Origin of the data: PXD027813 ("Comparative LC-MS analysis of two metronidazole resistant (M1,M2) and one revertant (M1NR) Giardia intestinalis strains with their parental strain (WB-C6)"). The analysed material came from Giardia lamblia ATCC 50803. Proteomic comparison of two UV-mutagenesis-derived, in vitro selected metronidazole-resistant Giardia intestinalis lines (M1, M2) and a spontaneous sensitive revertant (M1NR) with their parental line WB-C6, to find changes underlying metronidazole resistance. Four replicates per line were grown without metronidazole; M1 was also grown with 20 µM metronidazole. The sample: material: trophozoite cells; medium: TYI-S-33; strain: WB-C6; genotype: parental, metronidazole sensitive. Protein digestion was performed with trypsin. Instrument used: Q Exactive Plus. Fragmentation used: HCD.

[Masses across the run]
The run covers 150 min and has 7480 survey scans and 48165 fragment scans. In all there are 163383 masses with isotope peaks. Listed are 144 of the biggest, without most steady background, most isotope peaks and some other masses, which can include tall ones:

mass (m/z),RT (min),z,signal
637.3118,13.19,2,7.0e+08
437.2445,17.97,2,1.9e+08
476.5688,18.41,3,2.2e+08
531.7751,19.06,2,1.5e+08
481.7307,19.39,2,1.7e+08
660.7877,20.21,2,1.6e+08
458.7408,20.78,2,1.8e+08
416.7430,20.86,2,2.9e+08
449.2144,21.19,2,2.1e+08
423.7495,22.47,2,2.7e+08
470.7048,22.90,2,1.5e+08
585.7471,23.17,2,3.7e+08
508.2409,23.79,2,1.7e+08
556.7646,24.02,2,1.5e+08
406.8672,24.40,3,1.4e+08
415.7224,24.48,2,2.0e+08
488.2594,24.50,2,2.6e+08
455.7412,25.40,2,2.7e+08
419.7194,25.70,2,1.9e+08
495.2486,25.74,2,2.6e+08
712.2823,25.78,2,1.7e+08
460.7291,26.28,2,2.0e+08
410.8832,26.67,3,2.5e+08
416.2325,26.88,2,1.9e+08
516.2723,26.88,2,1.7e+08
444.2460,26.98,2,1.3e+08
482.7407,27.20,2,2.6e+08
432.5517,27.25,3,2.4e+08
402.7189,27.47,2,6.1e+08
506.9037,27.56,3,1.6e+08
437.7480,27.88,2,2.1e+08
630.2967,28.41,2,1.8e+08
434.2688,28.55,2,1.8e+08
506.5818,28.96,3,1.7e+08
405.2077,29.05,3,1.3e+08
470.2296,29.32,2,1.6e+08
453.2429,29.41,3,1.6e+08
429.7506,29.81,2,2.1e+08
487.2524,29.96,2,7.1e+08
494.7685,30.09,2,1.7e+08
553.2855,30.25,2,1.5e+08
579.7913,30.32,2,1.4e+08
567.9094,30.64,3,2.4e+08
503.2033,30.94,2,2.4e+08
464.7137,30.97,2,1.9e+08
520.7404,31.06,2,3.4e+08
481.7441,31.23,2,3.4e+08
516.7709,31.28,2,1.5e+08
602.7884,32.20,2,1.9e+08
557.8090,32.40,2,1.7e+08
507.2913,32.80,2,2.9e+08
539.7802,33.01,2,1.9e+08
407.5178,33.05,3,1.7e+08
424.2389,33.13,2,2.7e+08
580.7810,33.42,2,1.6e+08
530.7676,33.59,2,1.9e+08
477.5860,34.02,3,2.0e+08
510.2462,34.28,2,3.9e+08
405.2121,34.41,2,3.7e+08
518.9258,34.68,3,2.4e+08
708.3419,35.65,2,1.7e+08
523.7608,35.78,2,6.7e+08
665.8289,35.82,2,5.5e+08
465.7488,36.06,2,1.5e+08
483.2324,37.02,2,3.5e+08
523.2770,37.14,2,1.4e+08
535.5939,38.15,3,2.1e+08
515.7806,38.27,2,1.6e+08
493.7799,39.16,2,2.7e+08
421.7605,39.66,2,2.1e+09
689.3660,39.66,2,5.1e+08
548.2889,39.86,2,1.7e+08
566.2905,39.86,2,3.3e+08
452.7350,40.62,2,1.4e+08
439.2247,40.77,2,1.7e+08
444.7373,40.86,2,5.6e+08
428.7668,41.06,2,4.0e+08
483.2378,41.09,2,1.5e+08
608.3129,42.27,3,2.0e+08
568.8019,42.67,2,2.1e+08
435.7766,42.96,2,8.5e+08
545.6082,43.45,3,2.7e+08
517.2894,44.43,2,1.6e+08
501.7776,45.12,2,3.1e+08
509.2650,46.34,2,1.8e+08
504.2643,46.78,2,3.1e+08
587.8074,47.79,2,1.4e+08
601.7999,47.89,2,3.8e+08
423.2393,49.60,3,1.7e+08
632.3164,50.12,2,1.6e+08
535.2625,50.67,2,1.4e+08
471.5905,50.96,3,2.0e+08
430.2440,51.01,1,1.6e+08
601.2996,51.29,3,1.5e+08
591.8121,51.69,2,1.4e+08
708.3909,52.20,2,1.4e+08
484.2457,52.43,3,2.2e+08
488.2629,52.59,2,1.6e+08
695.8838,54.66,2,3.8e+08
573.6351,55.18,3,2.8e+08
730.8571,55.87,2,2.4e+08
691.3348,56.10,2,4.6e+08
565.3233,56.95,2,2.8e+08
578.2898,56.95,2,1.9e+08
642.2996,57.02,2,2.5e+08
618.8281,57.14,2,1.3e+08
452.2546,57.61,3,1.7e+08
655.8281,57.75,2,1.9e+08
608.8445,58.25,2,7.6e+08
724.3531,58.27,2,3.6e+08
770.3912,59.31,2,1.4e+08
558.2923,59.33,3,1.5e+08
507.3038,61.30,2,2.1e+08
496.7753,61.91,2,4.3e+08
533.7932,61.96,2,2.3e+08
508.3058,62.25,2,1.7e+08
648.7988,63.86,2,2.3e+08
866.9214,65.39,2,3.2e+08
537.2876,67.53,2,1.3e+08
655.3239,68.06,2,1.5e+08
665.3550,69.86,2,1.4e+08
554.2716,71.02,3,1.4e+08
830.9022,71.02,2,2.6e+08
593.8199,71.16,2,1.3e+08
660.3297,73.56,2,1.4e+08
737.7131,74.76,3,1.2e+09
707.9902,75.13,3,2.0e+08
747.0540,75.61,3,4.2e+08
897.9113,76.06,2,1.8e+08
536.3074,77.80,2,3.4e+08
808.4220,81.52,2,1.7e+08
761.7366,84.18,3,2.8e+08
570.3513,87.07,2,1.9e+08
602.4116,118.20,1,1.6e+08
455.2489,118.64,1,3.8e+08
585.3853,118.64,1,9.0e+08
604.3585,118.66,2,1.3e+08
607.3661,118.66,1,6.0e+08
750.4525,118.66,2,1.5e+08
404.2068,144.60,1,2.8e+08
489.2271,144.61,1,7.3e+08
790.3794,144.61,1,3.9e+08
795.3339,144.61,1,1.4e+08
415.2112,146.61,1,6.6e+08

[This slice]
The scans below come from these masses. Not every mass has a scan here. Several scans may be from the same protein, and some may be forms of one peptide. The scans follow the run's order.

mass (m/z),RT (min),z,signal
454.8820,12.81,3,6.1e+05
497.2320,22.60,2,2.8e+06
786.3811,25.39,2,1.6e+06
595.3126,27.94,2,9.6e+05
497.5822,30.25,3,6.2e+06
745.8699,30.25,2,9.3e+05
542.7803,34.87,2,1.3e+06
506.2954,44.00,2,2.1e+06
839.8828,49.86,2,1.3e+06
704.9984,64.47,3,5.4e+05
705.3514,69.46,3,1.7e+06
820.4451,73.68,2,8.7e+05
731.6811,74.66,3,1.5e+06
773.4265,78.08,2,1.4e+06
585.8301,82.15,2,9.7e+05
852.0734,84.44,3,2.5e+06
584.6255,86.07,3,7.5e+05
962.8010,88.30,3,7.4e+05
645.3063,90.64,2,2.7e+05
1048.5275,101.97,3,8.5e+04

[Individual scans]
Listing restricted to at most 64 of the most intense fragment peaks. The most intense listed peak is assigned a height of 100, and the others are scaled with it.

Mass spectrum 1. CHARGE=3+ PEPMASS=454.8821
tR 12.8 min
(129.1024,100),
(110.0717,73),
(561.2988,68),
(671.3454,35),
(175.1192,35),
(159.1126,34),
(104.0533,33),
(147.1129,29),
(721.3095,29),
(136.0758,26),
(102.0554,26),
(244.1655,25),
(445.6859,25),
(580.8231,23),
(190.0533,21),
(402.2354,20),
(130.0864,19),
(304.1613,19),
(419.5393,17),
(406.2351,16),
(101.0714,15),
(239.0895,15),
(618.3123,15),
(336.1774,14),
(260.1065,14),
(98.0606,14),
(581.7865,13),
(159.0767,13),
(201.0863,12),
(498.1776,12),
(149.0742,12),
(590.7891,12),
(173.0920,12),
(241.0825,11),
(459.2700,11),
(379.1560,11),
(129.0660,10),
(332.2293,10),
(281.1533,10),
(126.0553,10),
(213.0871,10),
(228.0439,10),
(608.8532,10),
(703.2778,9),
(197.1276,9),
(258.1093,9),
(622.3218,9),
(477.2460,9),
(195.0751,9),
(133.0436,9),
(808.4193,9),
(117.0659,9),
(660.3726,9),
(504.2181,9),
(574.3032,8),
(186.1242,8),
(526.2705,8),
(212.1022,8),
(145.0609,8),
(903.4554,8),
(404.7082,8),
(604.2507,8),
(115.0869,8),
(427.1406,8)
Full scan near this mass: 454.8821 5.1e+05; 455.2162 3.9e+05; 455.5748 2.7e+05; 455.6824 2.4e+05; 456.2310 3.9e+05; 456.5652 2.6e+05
Interpretation: MQAEGDAVGGDGKK (90%)
Assigned peaks: 101.0714 -> imm Q, 102.0554 -> imm E, 104.0533 -> imm M, 129.1024 -> y1-H2O, 130.0864 -> y1-NH3, 147.1129 -> y1, 260.1065 -> b2, 281.1533 -> y6^2+, 332.2293 -> y3, 561.2988 -> y6, 660.3726 -> y7, 703.2778 -> b7, 903.4554 -> y10

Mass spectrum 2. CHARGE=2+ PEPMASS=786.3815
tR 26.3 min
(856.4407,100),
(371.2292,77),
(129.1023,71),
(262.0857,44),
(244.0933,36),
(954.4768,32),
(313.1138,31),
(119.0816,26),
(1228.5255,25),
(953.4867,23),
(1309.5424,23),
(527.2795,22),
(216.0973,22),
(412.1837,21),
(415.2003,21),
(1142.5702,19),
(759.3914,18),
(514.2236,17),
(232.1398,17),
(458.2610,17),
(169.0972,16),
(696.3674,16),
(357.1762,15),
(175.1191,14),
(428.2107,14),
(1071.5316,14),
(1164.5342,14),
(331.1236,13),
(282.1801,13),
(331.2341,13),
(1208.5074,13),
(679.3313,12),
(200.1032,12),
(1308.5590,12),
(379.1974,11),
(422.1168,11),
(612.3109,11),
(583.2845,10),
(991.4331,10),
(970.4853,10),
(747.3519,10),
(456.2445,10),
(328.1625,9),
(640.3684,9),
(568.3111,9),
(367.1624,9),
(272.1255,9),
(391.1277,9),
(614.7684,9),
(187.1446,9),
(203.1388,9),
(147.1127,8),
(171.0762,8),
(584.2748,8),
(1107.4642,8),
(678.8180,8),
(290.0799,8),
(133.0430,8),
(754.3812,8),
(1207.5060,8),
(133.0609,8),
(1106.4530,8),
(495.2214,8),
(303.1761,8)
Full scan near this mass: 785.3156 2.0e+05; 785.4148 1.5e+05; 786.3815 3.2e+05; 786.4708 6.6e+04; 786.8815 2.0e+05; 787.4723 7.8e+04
Interpretation: DQSVATNPPPSETTK (99%)
Assigned peaks: 129.1023 -> y1-H2O, 147.1127 -> y1, 216.0973 -> a2, 244.0933 -> b2, 313.1138 -> b3-H2O, 331.1236 -> b3, 379.1974 -> internal PPPS, 412.1837 -> b4-H2O, 759.3914 -> y7, 856.4407 -> y8, 970.4853 -> y9, 1071.5316 -> y10, 1142.5702 -> y11

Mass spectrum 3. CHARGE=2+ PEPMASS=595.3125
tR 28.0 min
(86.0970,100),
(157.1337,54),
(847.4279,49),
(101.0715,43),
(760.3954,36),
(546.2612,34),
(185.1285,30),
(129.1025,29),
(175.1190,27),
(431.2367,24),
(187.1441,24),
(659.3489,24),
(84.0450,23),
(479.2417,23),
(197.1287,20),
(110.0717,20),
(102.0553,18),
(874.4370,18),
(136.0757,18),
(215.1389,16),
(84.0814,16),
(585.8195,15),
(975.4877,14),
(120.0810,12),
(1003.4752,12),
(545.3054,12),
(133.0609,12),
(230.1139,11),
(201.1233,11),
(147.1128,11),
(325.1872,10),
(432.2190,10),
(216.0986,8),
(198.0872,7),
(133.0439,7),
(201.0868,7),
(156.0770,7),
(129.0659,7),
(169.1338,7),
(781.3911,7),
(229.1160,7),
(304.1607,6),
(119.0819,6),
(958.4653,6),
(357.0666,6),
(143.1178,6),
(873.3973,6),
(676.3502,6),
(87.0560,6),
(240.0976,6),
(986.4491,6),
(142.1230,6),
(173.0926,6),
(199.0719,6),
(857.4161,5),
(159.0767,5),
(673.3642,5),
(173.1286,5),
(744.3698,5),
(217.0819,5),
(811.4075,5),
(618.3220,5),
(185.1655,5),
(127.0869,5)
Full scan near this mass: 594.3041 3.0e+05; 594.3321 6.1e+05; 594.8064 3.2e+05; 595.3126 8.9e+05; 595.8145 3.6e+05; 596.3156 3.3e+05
Interpretation: ALENSQLQER with an M+2 precursor (90%)
Assigned peaks: 84.0450 -> imm E-H2O, 86.0970 -> imm L/I, 87.0560 -> imm N, 101.0715 -> imm Q, 102.0553 -> imm E, 157.1337 -> a2, 175.1190 -> y1, 185.1285 -> b2, 304.1607 -> y2, 432.2190 -> y3, 545.3054 -> y4, 673.3642 -> y5, 760.3954 -> y6, 857.4161 -> y7-NH3, 874.4370 -> y7, 986.4491 -> y8-NH3, 1003.4752 -> y8

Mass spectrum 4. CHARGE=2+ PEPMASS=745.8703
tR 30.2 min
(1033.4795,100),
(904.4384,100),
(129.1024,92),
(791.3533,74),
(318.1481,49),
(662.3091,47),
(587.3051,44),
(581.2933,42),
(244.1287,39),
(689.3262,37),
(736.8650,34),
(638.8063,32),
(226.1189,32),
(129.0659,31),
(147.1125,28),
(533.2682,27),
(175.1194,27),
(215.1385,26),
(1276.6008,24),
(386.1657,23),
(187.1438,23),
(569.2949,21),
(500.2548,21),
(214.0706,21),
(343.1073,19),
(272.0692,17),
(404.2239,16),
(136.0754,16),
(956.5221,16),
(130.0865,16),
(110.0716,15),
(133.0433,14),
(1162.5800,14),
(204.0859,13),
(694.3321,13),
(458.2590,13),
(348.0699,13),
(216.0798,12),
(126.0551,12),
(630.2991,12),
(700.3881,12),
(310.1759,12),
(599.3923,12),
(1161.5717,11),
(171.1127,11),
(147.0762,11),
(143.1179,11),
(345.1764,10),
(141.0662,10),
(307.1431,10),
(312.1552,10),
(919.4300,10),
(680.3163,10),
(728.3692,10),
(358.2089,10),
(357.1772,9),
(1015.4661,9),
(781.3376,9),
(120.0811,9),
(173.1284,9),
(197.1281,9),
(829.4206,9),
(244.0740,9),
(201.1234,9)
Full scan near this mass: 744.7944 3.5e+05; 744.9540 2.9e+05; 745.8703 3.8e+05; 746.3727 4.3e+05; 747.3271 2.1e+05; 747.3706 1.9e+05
Interpretation: LTDKELEEEQTR (99%)
Assigned peaks: 175.1194 -> y1, 187.1438 -> a2, 197.1281 -> b2-H2O, 215.1385 -> b2, 244.1287 -> internal DK, 312.1552 -> b3-H2O, 345.1764 -> internal TDK, 404.2239 -> y3, 458.2590 -> b4, 533.2682 -> y4, 569.2949 -> b5-H2O, 581.2933 -> y9^2+, 587.3051 -> b5, 630.2991 -> y10-NH3^2+, 638.8063 -> y10^2+, 662.3091 -> y5, 680.3163 -> y11-H2O^2+, 689.3262 -> y11^2+, 700.3881 -> b6, 736.8650 -> prec-H2O^2+, 791.3533 -> y6, 829.4206 -> b7, 904.4384 -> y7, 1015.4661 -> y8-H2O, 1033.4795 -> y8, 1161.5717 -> y9, 1162.5800 -> y9 13C, 1276.6008 -> y10

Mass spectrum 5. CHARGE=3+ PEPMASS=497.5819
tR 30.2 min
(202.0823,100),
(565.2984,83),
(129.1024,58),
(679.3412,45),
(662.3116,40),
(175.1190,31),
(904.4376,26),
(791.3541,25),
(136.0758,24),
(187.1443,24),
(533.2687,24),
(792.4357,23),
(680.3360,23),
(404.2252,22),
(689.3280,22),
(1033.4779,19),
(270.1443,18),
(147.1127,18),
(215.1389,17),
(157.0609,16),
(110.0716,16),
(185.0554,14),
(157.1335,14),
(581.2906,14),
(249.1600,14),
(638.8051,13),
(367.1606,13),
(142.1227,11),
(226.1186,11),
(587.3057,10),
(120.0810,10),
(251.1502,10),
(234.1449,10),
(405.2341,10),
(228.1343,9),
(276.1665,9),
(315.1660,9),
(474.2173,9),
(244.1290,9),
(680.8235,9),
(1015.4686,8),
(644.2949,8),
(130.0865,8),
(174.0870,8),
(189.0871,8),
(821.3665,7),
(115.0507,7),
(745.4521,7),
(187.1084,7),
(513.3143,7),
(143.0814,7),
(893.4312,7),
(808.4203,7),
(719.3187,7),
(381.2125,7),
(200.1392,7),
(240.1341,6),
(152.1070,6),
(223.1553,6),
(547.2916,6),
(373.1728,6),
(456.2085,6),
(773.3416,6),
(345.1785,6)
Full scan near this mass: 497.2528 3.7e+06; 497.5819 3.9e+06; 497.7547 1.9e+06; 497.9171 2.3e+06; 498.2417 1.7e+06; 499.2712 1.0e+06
Same neutral mass as scan 4, at another charge and at about the same time. Shared peaks include scan 4's y4, y5, y6, y7, y8, y9^2+, y10^2+ and y11^2+.
Interpretation: LTDKELEEEQTR (99%)
Assigned peaks: 175.1190 -> y1, 187.1443 -> a2, 215.1389 -> b2, 276.1665 -> y2, 345.1785 -> internal TDK, 373.1728 -> internal DKE, 404.2252 -> y3, 474.2173 -> internal TDKE, 533.2687 -> y4, 581.2906 -> y9^2+, 587.3057 -> b5, 638.8051 -> y10^2+, 644.2949 -> y5-H2O, 662.3116 -> y5, 689.3280 -> y11^2+, 773.3416 -> y6-H2O, 791.3541 -> y6, 904.4376 -> y7, 1015.4686 -> y8-H2O, 1033.4779 -> y8
Likely interfering peptide: SNINPSFSK [z=2] - 147.1127 -> y1, 202.0823 -> b2, 234.1449 -> y2, 315.1660 -> b3, 381.2125 -> y3, 565.2984 -> y5, 679.3412 -> y6

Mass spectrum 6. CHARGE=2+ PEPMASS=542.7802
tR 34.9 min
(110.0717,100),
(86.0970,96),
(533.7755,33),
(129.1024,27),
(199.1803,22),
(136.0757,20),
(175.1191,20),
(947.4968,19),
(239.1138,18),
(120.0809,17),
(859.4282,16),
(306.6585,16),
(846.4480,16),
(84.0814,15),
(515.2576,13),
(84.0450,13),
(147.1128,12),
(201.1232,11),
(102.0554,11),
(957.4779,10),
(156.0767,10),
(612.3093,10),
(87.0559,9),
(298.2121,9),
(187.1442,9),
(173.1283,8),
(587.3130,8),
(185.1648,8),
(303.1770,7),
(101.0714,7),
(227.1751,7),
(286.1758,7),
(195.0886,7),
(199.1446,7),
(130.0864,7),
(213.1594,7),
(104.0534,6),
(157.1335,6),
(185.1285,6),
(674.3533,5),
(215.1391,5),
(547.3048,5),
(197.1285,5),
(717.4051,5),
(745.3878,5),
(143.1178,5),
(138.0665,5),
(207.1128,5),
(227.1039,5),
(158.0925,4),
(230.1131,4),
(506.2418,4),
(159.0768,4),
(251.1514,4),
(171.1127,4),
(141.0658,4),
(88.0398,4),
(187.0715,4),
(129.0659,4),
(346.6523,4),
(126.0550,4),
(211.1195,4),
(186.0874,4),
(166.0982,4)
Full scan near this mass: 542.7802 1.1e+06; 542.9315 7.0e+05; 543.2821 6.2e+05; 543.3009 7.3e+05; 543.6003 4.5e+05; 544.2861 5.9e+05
Interpretation: HTEAVWSVR (99%)
Assigned peaks: 84.0450 -> imm E-H2O, 102.0554 -> imm E, 110.0717 -> imm H, 158.0925 -> y1-NH3, 175.1191 -> y1, 211.1195 -> a2, 239.1138 -> b2, 533.7755 -> prec-H2O^2+, 547.3048 -> y4, 717.4051 -> y6, 846.4480 -> y7, 947.4968 -> y8

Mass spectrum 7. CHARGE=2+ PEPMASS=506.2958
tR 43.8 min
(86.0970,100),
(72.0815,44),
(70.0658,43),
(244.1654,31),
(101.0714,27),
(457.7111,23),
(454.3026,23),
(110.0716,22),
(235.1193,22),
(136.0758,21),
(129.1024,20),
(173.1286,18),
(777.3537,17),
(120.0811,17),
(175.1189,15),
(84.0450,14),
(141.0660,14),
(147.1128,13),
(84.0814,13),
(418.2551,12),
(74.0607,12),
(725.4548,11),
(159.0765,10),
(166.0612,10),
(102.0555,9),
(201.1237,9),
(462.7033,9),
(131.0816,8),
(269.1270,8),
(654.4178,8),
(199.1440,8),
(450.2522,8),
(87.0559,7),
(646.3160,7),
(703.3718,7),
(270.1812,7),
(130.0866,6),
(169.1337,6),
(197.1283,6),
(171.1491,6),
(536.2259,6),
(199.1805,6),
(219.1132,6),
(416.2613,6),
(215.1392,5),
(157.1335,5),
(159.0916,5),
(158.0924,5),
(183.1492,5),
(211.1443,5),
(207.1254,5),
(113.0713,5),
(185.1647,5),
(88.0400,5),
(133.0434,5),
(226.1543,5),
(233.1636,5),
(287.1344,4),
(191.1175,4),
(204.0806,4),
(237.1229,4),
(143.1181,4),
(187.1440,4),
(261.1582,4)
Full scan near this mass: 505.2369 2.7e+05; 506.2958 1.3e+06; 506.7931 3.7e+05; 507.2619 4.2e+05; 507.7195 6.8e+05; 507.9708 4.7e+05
Interpretation: GTQASIPLPK (99%)
Assigned peaks: 70.0658 -> imm P, 74.0607 -> imm T, 84.0450 -> imm Q-NH3, 84.0814 -> imm K-NH3, 86.0970 -> imm L/I, 101.0714 -> imm Q, 129.1024 -> y1-H2O, 130.0866 -> y1-NH3, 131.0816 -> a2, 141.0660 -> b2-H2O, 147.1128 -> y1, 159.0765 -> b2, 226.1543 -> y2-H2O, 244.1654 -> y2, 269.1270 -> b3-H2O, 287.1344 -> b3, 418.2551 -> y8-H2O^2+, 454.3026 -> y4, 654.4178 -> y6, 725.4548 -> y7

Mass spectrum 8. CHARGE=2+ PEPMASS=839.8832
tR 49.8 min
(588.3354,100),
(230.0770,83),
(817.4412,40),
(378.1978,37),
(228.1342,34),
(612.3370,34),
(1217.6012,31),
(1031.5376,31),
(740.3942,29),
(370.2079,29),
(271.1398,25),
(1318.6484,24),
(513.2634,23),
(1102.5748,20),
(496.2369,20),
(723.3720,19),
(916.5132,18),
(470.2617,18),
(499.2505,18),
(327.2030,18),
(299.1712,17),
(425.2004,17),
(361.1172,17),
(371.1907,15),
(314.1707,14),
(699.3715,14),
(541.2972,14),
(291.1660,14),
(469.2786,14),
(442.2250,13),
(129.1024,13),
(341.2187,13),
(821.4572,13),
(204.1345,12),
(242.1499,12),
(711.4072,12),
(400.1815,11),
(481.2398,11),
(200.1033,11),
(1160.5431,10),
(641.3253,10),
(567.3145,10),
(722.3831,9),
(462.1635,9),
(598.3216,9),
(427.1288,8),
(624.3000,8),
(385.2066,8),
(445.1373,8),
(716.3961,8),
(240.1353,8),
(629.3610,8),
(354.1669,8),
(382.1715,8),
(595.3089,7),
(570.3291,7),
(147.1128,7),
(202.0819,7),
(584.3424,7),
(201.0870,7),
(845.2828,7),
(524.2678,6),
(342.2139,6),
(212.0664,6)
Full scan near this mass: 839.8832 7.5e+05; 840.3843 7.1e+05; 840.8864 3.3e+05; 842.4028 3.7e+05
Interpretation: DNMTDADVTQPISSGK (99%)
Assigned peaks: 129.1024 -> y1-H2O, 147.1128 -> y1, 202.0819 -> a2, 204.1345 -> y2, 212.0664 -> b2-H2O, 230.0770 -> b2, 291.1660 -> y3, 361.1172 -> b3, 378.1978 -> y4, 385.2066 -> internal PISS, 445.1373 -> b4-NH3, 462.1635 -> b4, 570.3291 -> y6-H2O, 588.3354 -> y6, 699.3715 -> y7-NH3, 716.3961 -> y7, 817.4412 -> y8, 916.5132 -> y9, 1031.5376 -> y10, 1102.5748 -> y11, 1217.6012 -> y12, 1318.6484 -> y13

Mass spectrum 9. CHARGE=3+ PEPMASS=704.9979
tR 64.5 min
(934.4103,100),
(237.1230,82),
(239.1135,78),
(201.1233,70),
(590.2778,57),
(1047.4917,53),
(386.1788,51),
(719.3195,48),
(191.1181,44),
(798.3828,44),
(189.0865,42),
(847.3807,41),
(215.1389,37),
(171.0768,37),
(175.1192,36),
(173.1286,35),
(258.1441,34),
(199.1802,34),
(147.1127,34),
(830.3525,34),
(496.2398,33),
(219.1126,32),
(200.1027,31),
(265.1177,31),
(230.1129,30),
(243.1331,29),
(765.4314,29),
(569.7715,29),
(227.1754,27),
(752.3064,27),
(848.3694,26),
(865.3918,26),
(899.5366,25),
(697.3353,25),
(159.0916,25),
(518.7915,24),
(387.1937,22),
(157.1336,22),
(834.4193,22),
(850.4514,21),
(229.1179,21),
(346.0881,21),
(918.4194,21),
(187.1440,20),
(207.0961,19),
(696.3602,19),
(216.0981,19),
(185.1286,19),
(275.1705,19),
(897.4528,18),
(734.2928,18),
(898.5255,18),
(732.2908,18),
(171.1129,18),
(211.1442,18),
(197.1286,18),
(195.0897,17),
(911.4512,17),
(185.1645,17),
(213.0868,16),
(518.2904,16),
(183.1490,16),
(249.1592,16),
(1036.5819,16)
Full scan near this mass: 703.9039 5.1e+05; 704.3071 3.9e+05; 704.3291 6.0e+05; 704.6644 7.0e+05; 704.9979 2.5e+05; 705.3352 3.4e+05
Interpretation: TYTQEELAQLSQEGEEQK with an M+2 precursor (99%)
Assigned peaks: 147.1127 -> y1, 237.1230 -> a2, 258.1441 -> y2-NH3, 265.1177 -> b2, 275.1705 -> y2, 590.2778 -> y5, 719.3195 -> y6, 734.2928 -> b6-H2O, 752.3064 -> b6, 830.3525 -> y7-NH3, 847.3807 -> y7, 848.3694 -> b7-NH3, 865.3918 -> b7, 918.4194 -> b8-H2O, 934.4103 -> y8, 1047.4917 -> y9

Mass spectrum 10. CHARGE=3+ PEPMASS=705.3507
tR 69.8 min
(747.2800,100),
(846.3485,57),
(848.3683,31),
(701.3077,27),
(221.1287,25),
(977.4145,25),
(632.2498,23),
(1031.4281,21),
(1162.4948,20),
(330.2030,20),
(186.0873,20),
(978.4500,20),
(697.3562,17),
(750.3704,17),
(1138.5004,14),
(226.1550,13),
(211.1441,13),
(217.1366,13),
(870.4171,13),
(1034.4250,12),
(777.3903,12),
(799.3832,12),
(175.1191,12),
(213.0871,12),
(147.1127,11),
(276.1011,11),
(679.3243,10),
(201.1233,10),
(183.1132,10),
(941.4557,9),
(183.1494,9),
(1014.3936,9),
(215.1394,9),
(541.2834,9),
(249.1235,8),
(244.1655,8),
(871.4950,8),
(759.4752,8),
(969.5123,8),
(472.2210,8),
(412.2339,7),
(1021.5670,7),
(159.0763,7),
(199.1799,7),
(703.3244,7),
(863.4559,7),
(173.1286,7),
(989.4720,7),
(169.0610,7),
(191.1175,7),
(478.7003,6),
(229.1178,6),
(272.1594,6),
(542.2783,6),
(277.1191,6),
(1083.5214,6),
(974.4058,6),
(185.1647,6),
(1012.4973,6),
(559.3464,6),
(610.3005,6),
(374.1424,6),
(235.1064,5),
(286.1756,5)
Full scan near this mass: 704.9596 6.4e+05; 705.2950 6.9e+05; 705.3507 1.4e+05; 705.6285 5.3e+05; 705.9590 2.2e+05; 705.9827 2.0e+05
Interpretation: LHSDPLNPDLAAAYTSATEK (90%)
Assigned peaks: 147.1127 -> y1, 777.3903 -> b7, 799.3832 -> y7, 870.4171 -> y8, 941.4557 -> y9, 989.4720 -> b9, 1012.4973 -> y10

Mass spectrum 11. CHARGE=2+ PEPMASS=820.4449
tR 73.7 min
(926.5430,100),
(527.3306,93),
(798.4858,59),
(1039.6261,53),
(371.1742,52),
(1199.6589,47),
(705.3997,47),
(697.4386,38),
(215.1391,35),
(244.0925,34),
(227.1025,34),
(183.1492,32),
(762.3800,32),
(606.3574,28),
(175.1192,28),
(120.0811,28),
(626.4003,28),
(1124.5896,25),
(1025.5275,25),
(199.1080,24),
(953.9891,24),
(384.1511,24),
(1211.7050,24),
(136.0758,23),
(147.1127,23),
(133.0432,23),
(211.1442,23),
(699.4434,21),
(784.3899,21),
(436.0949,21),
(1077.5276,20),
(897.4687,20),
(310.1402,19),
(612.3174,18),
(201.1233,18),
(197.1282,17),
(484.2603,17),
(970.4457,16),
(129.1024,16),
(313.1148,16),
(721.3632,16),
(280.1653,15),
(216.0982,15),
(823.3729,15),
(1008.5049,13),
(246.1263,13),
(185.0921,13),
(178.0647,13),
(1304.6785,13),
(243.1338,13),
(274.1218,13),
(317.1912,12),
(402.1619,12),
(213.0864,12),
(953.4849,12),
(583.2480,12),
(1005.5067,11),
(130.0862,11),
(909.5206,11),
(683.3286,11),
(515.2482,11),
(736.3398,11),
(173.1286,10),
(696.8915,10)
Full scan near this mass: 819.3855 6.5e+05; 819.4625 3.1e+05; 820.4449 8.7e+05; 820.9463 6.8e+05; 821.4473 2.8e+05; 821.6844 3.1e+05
Interpretation: ETPLC[Carbamidomethyl]IQTAVPIAAR (99%)
Assigned peaks: 133.0432 -> imm C(cam), 175.1192 -> y1, 213.0864 -> b2-H2O, 310.1402 -> b3-H2O, 317.1912 -> y3, 371.1742 -> internal PLC[Carbamidomethyl], 484.2603 -> internal PLC[Carbamidomethyl]I, 527.3306 -> y5, 612.3174 -> internal PLC[Carbamidomethyl]IQ, 626.4003 -> y6, 696.8915 -> y13-NH3^2+, 697.4386 -> y7, 705.3997 -> y13^2+, 798.4858 -> y8, 909.5206 -> y9-NH3, 926.5430 -> y9, 1039.6261 -> y10, 1199.6589 -> y11

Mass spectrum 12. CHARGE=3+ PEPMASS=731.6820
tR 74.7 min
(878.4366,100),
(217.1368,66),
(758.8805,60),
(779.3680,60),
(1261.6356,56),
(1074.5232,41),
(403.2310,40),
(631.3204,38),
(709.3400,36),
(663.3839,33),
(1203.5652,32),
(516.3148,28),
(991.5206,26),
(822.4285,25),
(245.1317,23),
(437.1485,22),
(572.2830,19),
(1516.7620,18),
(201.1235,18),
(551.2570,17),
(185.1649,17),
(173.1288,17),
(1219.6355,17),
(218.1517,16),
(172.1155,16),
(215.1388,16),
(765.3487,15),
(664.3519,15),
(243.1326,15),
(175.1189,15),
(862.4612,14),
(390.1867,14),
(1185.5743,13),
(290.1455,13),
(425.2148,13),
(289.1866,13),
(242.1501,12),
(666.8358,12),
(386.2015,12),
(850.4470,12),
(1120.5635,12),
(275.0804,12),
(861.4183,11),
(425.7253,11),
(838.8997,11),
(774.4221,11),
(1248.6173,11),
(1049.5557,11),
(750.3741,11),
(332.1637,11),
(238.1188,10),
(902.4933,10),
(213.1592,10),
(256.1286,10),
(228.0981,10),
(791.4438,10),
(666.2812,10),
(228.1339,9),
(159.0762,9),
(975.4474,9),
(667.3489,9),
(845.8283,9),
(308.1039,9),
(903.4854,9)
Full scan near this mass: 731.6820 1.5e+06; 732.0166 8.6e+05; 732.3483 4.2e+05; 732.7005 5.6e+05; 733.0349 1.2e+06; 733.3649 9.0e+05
Interpretation: MLSANC[Carbamidomethyl]PSAPDNIIHFSYR (99%)
Assigned peaks: 175.1189 -> y1, 217.1368 -> a2, 238.1188 -> internal PSA-H2O, 245.1317 -> b2, 256.1286 -> internal PSA, 332.1637 -> b3, 386.2015 -> internal LSAN, 425.2148 -> y3, 572.2830 -> y4, 631.3204 -> y10^2+, 666.8358 -> y11^2+, 709.3400 -> y5, 750.3741 -> y13-NH3^2+, 758.8805 -> y13^2+, 822.4285 -> y6, 838.8997 -> y14^2+, 1049.5557 -> y8, 1261.6356 -> y10, 1516.7620 -> y13

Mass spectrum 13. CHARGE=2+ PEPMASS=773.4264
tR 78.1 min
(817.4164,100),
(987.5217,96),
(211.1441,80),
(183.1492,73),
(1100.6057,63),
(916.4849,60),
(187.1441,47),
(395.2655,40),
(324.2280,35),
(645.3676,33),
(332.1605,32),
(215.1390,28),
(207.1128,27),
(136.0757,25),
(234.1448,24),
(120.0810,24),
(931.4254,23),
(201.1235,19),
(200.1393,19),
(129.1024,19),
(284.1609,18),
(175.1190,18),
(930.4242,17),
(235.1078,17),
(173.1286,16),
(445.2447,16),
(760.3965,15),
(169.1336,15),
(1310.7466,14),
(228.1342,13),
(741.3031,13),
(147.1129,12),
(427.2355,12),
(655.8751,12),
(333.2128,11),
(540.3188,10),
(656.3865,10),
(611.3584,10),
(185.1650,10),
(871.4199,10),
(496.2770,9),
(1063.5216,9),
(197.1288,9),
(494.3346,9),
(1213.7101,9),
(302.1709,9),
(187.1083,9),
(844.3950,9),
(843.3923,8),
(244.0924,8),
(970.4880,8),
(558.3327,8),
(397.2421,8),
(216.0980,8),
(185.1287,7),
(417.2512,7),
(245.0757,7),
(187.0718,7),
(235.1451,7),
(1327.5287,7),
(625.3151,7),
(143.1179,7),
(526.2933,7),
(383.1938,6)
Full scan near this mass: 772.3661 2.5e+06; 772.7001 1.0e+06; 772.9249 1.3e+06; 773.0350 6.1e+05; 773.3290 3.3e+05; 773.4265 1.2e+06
Interpretation: SFPIIAVGDSQGVVR with an M+1 precursor (99%)
Assigned peaks: 120.0810 -> imm F, 175.1190 -> y1, 183.1492 -> internal PI-CO, 185.1287 -> internal IA, 207.1128 -> a2, 211.1441 -> internal PI, 216.0980 -> internal SQ, 228.1342 -> internal AVG, 235.1078 -> b2, 324.2280 -> internal PII, 332.1605 -> b3, 395.2655 -> internal PIIA, 417.2512 -> a4, 427.2355 -> b4-H2O, 445.2447 -> b4, 494.3346 -> internal PIIAV, 540.3188 -> b5-H2O, 558.3327 -> b5, 611.3584 -> b6-H2O, 645.3676 -> y6, 655.8751 -> y13^2+, 760.3965 -> y7, 817.4164 -> y8, 916.4849 -> y9, 970.4880 -> y10-NH3, 987.5217 -> b10, 1100.6057 -> y11, 1310.7466 -> y13

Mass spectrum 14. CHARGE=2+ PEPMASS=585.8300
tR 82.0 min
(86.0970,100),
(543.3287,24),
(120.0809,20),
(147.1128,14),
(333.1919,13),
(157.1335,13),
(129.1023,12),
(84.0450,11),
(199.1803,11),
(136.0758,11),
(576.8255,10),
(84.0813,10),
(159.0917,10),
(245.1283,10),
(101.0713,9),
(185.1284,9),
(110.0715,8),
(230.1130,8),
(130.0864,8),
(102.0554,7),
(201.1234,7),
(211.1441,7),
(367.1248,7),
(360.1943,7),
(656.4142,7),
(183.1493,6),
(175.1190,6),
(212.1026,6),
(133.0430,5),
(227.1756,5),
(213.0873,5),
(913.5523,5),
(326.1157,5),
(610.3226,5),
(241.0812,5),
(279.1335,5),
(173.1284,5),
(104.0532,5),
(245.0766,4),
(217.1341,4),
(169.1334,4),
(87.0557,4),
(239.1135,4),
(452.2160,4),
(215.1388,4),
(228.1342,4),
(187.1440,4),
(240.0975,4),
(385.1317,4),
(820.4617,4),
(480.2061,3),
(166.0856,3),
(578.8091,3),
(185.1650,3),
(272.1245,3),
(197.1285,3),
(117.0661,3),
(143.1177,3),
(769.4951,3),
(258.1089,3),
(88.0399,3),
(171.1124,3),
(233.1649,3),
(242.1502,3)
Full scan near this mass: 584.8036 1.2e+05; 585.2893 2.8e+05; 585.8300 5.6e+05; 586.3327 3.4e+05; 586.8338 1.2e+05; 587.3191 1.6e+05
Interpretation: QEGSLLPLWK (99%)
Assigned peaks: 84.0450 -> imm E-H2O, 84.0813 -> imm K-NH3, 86.0970 -> imm L/I, 101.0713 -> a1, 102.0554 -> imm E, 129.1023 -> y1-H2O, 130.0864 -> y1-NH3, 147.1128 -> y1, 159.0917 -> imm W, 173.1284 -> internal SL-CO, 183.1493 -> internal LP-CO, 199.1803 -> internal LL-CO, 201.1234 -> internal SL, 211.1441 -> internal LP, 227.1756 -> internal LL, 230.1130 -> a2, 240.0975 -> b2-H2O, 241.0812 -> b2-NH3, 258.1089 -> b2, 333.1919 -> y2, 385.1317 -> b4-NH3, 543.3287 -> y4, 576.8255 -> prec-H2O^2+, 610.3226 -> b6-H2O, 656.4142 -> y5, 769.4951 -> y6, 820.4617 -> b8-H2O, 913.5523 -> y8

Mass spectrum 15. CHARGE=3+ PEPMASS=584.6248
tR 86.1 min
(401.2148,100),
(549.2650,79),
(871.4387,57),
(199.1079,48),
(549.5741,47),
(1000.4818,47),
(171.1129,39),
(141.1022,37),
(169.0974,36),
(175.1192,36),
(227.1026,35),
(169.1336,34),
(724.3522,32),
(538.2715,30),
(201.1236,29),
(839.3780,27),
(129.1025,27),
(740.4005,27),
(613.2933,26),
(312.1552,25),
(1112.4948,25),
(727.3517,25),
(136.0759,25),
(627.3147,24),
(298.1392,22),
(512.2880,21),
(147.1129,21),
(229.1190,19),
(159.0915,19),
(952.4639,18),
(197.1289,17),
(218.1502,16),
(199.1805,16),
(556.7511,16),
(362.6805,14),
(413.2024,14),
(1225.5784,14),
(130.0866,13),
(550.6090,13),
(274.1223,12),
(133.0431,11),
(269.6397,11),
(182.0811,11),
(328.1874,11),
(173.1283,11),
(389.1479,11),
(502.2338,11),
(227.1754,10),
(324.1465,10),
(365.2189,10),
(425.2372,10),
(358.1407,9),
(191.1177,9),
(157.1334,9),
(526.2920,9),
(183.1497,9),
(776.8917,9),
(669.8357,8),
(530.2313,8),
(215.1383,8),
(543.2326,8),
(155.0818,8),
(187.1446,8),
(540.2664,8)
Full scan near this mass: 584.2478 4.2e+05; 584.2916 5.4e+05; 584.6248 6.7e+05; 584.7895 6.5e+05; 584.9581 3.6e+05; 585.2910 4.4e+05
Interpretation: TPVDILC[Carbamidomethyl]LDWHPER with an M+1 precursor (99%)
Assigned peaks: 133.0431 -> imm C(cam), 159.0915 -> imm W, 171.1129 -> a2, 175.1192 -> y1, 199.1079 -> b2, 269.6397 -> y4^2+, 312.1552 -> internal PVD, 328.1874 -> internal VDI, 362.6805 -> y5^2+, 389.1479 -> internal C[Carbamidomethyl]LD, 401.2148 -> y3, 413.2024 -> b4, 425.2372 -> internal PVDI, 502.2338 -> internal DILC[Carbamidomethyl], 526.2920 -> b5, 538.2715 -> y4, 550.6090 -> y13^3+, 556.7511 -> y8^2+, 613.2933 -> y9^2+, 669.8357 -> y10^2+, 724.3522 -> y5, 727.3517 -> y11^2+, 839.3780 -> y6, 952.4639 -> y7, 1112.4948 -> y8, 1225.5784 -> y9

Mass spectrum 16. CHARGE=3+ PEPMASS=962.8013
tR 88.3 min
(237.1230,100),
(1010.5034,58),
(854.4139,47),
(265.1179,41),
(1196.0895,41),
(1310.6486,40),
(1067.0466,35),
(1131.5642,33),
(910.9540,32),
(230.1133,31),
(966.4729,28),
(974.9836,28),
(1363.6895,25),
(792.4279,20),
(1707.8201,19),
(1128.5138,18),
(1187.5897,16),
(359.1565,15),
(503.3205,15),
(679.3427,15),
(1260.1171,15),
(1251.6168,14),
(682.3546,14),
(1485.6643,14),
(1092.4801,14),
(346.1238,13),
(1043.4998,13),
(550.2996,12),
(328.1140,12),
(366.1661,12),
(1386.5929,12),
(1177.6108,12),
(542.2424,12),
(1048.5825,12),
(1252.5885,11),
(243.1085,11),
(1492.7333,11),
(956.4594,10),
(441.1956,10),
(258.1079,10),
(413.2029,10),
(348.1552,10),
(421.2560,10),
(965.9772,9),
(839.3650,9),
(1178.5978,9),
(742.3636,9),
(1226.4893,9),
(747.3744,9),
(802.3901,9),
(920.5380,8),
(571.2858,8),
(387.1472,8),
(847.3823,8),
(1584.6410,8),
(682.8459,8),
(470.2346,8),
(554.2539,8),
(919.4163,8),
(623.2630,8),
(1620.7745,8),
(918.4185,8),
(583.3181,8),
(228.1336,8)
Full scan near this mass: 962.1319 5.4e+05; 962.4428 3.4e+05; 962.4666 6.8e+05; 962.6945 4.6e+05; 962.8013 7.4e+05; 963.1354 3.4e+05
Interpretation: TYTQEELAQLSQEGEEQKLEEFVR with an M+2 precursor (99%)
Assigned peaks: 230.1133 -> internal TQ, 237.1230 -> a2, 258.1079 -> internal QE, 265.1179 -> b2, 348.1552 -> b3-H2O, 359.1565 -> internal TQE, 366.1661 -> b3, 421.2560 -> y3, 550.2996 -> y4, 623.2630 -> b5, 679.3427 -> y5, 682.3546 -> y11^2+, 792.4279 -> y6, 802.3901 -> y13-NH3^2+, 847.3823 -> b7-H2O, 854.4139 -> y14^2+, 910.9540 -> y15^2+, 918.4185 -> b8-H2O, 919.4163 -> b8-NH3, 956.4594 -> prec-NH3^3+, 965.9772 -> y16-H2O^2+, 966.4729 -> y16-NH3^2+, 974.9836 -> y16^2+, 1010.5034 -> y17^2+, 1048.5825 -> y8, 1067.0466 -> y18^2+, 1131.5642 -> y19^2+, 1177.6108 -> y9, 1187.5897 -> y20-NH3^2+, 1196.0895 -> y20^2+, 1251.6168 -> y21-NH3^2+, 1260.1171 -> y21^2+, 1310.6486 -> y22^2+, 1363.6895 -> y11, 1492.7333 -> y12, 1620.7745 -> y13, 1707.8201 -> y14

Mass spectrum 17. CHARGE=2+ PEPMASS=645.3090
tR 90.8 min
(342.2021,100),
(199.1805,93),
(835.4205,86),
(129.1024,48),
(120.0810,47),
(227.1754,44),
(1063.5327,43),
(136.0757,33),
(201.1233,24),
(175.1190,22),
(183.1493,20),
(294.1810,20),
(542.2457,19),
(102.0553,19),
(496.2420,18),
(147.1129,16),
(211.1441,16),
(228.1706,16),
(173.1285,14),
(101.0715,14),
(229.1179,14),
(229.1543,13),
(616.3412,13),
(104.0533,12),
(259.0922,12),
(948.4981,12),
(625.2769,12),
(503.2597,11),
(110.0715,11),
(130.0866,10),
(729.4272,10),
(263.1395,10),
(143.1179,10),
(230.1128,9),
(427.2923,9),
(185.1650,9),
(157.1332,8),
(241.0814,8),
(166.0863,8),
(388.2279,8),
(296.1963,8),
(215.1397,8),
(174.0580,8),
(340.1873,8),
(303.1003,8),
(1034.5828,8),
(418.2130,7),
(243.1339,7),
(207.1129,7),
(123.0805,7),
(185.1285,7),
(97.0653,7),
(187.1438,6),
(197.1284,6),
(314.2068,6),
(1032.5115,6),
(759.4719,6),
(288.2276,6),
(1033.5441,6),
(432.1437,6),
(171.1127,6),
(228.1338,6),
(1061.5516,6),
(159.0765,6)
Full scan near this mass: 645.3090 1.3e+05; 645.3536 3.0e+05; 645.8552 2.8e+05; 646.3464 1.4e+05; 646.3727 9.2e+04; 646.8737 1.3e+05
Interpretation: [Acetyl]-MEEELLDVNR (90%)
Assigned peaks: 102.0553 -> imm E, 104.0533 -> imm M, 174.0580 -> b1, 175.1190 -> y1, 303.1003 -> b2, 388.2279 -> y3, 432.1437 -> b3, 503.2597 -> y4, 616.3412 -> y5, 729.4272 -> y6

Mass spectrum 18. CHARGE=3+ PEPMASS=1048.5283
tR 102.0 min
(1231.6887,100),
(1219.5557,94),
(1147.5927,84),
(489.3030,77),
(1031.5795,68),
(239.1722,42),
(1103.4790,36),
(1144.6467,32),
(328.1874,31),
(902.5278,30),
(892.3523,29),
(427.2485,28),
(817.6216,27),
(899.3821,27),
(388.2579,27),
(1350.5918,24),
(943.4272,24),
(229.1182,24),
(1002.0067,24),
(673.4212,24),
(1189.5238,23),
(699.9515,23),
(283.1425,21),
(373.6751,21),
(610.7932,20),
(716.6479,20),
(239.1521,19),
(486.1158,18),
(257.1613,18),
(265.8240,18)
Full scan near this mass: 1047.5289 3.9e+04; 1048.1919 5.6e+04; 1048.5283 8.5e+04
Interpretation: QIGDEHDDPLVFTSGEGLSLETQALTLQK with an M+2 precursor (90%)
Assigned peaks: 257.1613 -> y2-H2O, 388.2579 -> y3, 489.3030 -> y4, 673.4212 -> y6, 892.3523 -> b8-H2O, 902.5278 -> y8, 1031.5795 -> y9, 1144.6467 -> y10, 1219.5557 -> b11, 1231.6887 -> y11

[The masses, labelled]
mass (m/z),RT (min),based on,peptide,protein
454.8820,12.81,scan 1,MQAEGDAVGGDGKK,Dynein intermediate chain (A8BM39)
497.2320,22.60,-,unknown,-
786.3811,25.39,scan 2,DQSVATNPPPSETTK,Dynein intermediate chain (A8BM39)
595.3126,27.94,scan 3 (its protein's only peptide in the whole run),ALENSQLQER with an M+2 precursor,Uncharacterized protein (A8BLT2) (rests on one peptide)
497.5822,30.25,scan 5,LTDKELEEEQTR,Dynein intermediate chain (A8BM39)
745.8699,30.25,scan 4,LTDKELEEEQTR,Dynein intermediate chain (A8BM39)
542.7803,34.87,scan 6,HTEAVWSVR,Dynein intermediate chain (A8BM39)
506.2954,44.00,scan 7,GTQASIPLPK,Dynein intermediate chain (A8BM39)
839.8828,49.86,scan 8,DNMTDADVTQPISSGK,Dynein intermediate chain (A8BM39)
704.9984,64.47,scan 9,TYTQEELAQLSQEGEEQK with an M+2 precursor,Dynein intermediate chain (A8BM39)
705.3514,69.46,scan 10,LHSDPLNPDLAAAYTSATEK,Dynein intermediate chain (A8BM39)
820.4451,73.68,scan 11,ETPLC[Carbamidomethyl]IQTAVPIAAR,Dynein intermediate chain (A8BM39)
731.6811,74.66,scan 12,MLSANC[Carbamidomethyl]PSAPDNIIHFSYR,Dynein intermediate chain (A8BM39)
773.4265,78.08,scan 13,SFPIIAVGDSQGVVR with an M+1 precursor,Dynein intermediate chain (A8BM39)
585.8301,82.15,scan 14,QEGSLLPLWK,Dynein intermediate chain (A8BM39)
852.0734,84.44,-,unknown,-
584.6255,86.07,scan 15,TPVDILC[Carbamidomethyl]LDWHPER with an M+1 precursor,Dynein intermediate chain (A8BM39)
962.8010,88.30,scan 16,TYTQEELAQLSQEGEEQKLEEFVR with an M+2 precursor,Dynein intermediate chain (A8BM39)
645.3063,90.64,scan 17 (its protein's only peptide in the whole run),[Acetyl]-MEEELLDVNR,Uncharacterized protein (A8BLT2) (rests on one peptide)
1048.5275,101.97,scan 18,QIGDEHDDPLVFTSGEGLSLETQALTLQK with an M+2 precursor,Dynein intermediate chain (A8BM39)

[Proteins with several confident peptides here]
- Scans 1, 2, 4, 5, 6, 7, 8, 9, 10, 11, 12, 13, 14, 15, 16 and 18: 15 peptides of Dynein intermediate chain (GL50803_0033218, A8BM39). These scans cover residues 45-75, 130-154, 172-185, 193-221, 276-285, 352-365, 399-407, 449-464, 481-500, 659-673, 682-696 and 722-745 of its 757 residues.
- Scans 3 and 17: 2 peptides of Uncharacterized protein (GL50803_0033281, A8BLT2). These scans cover residues 1-10 and 51-60 of its 574 residues.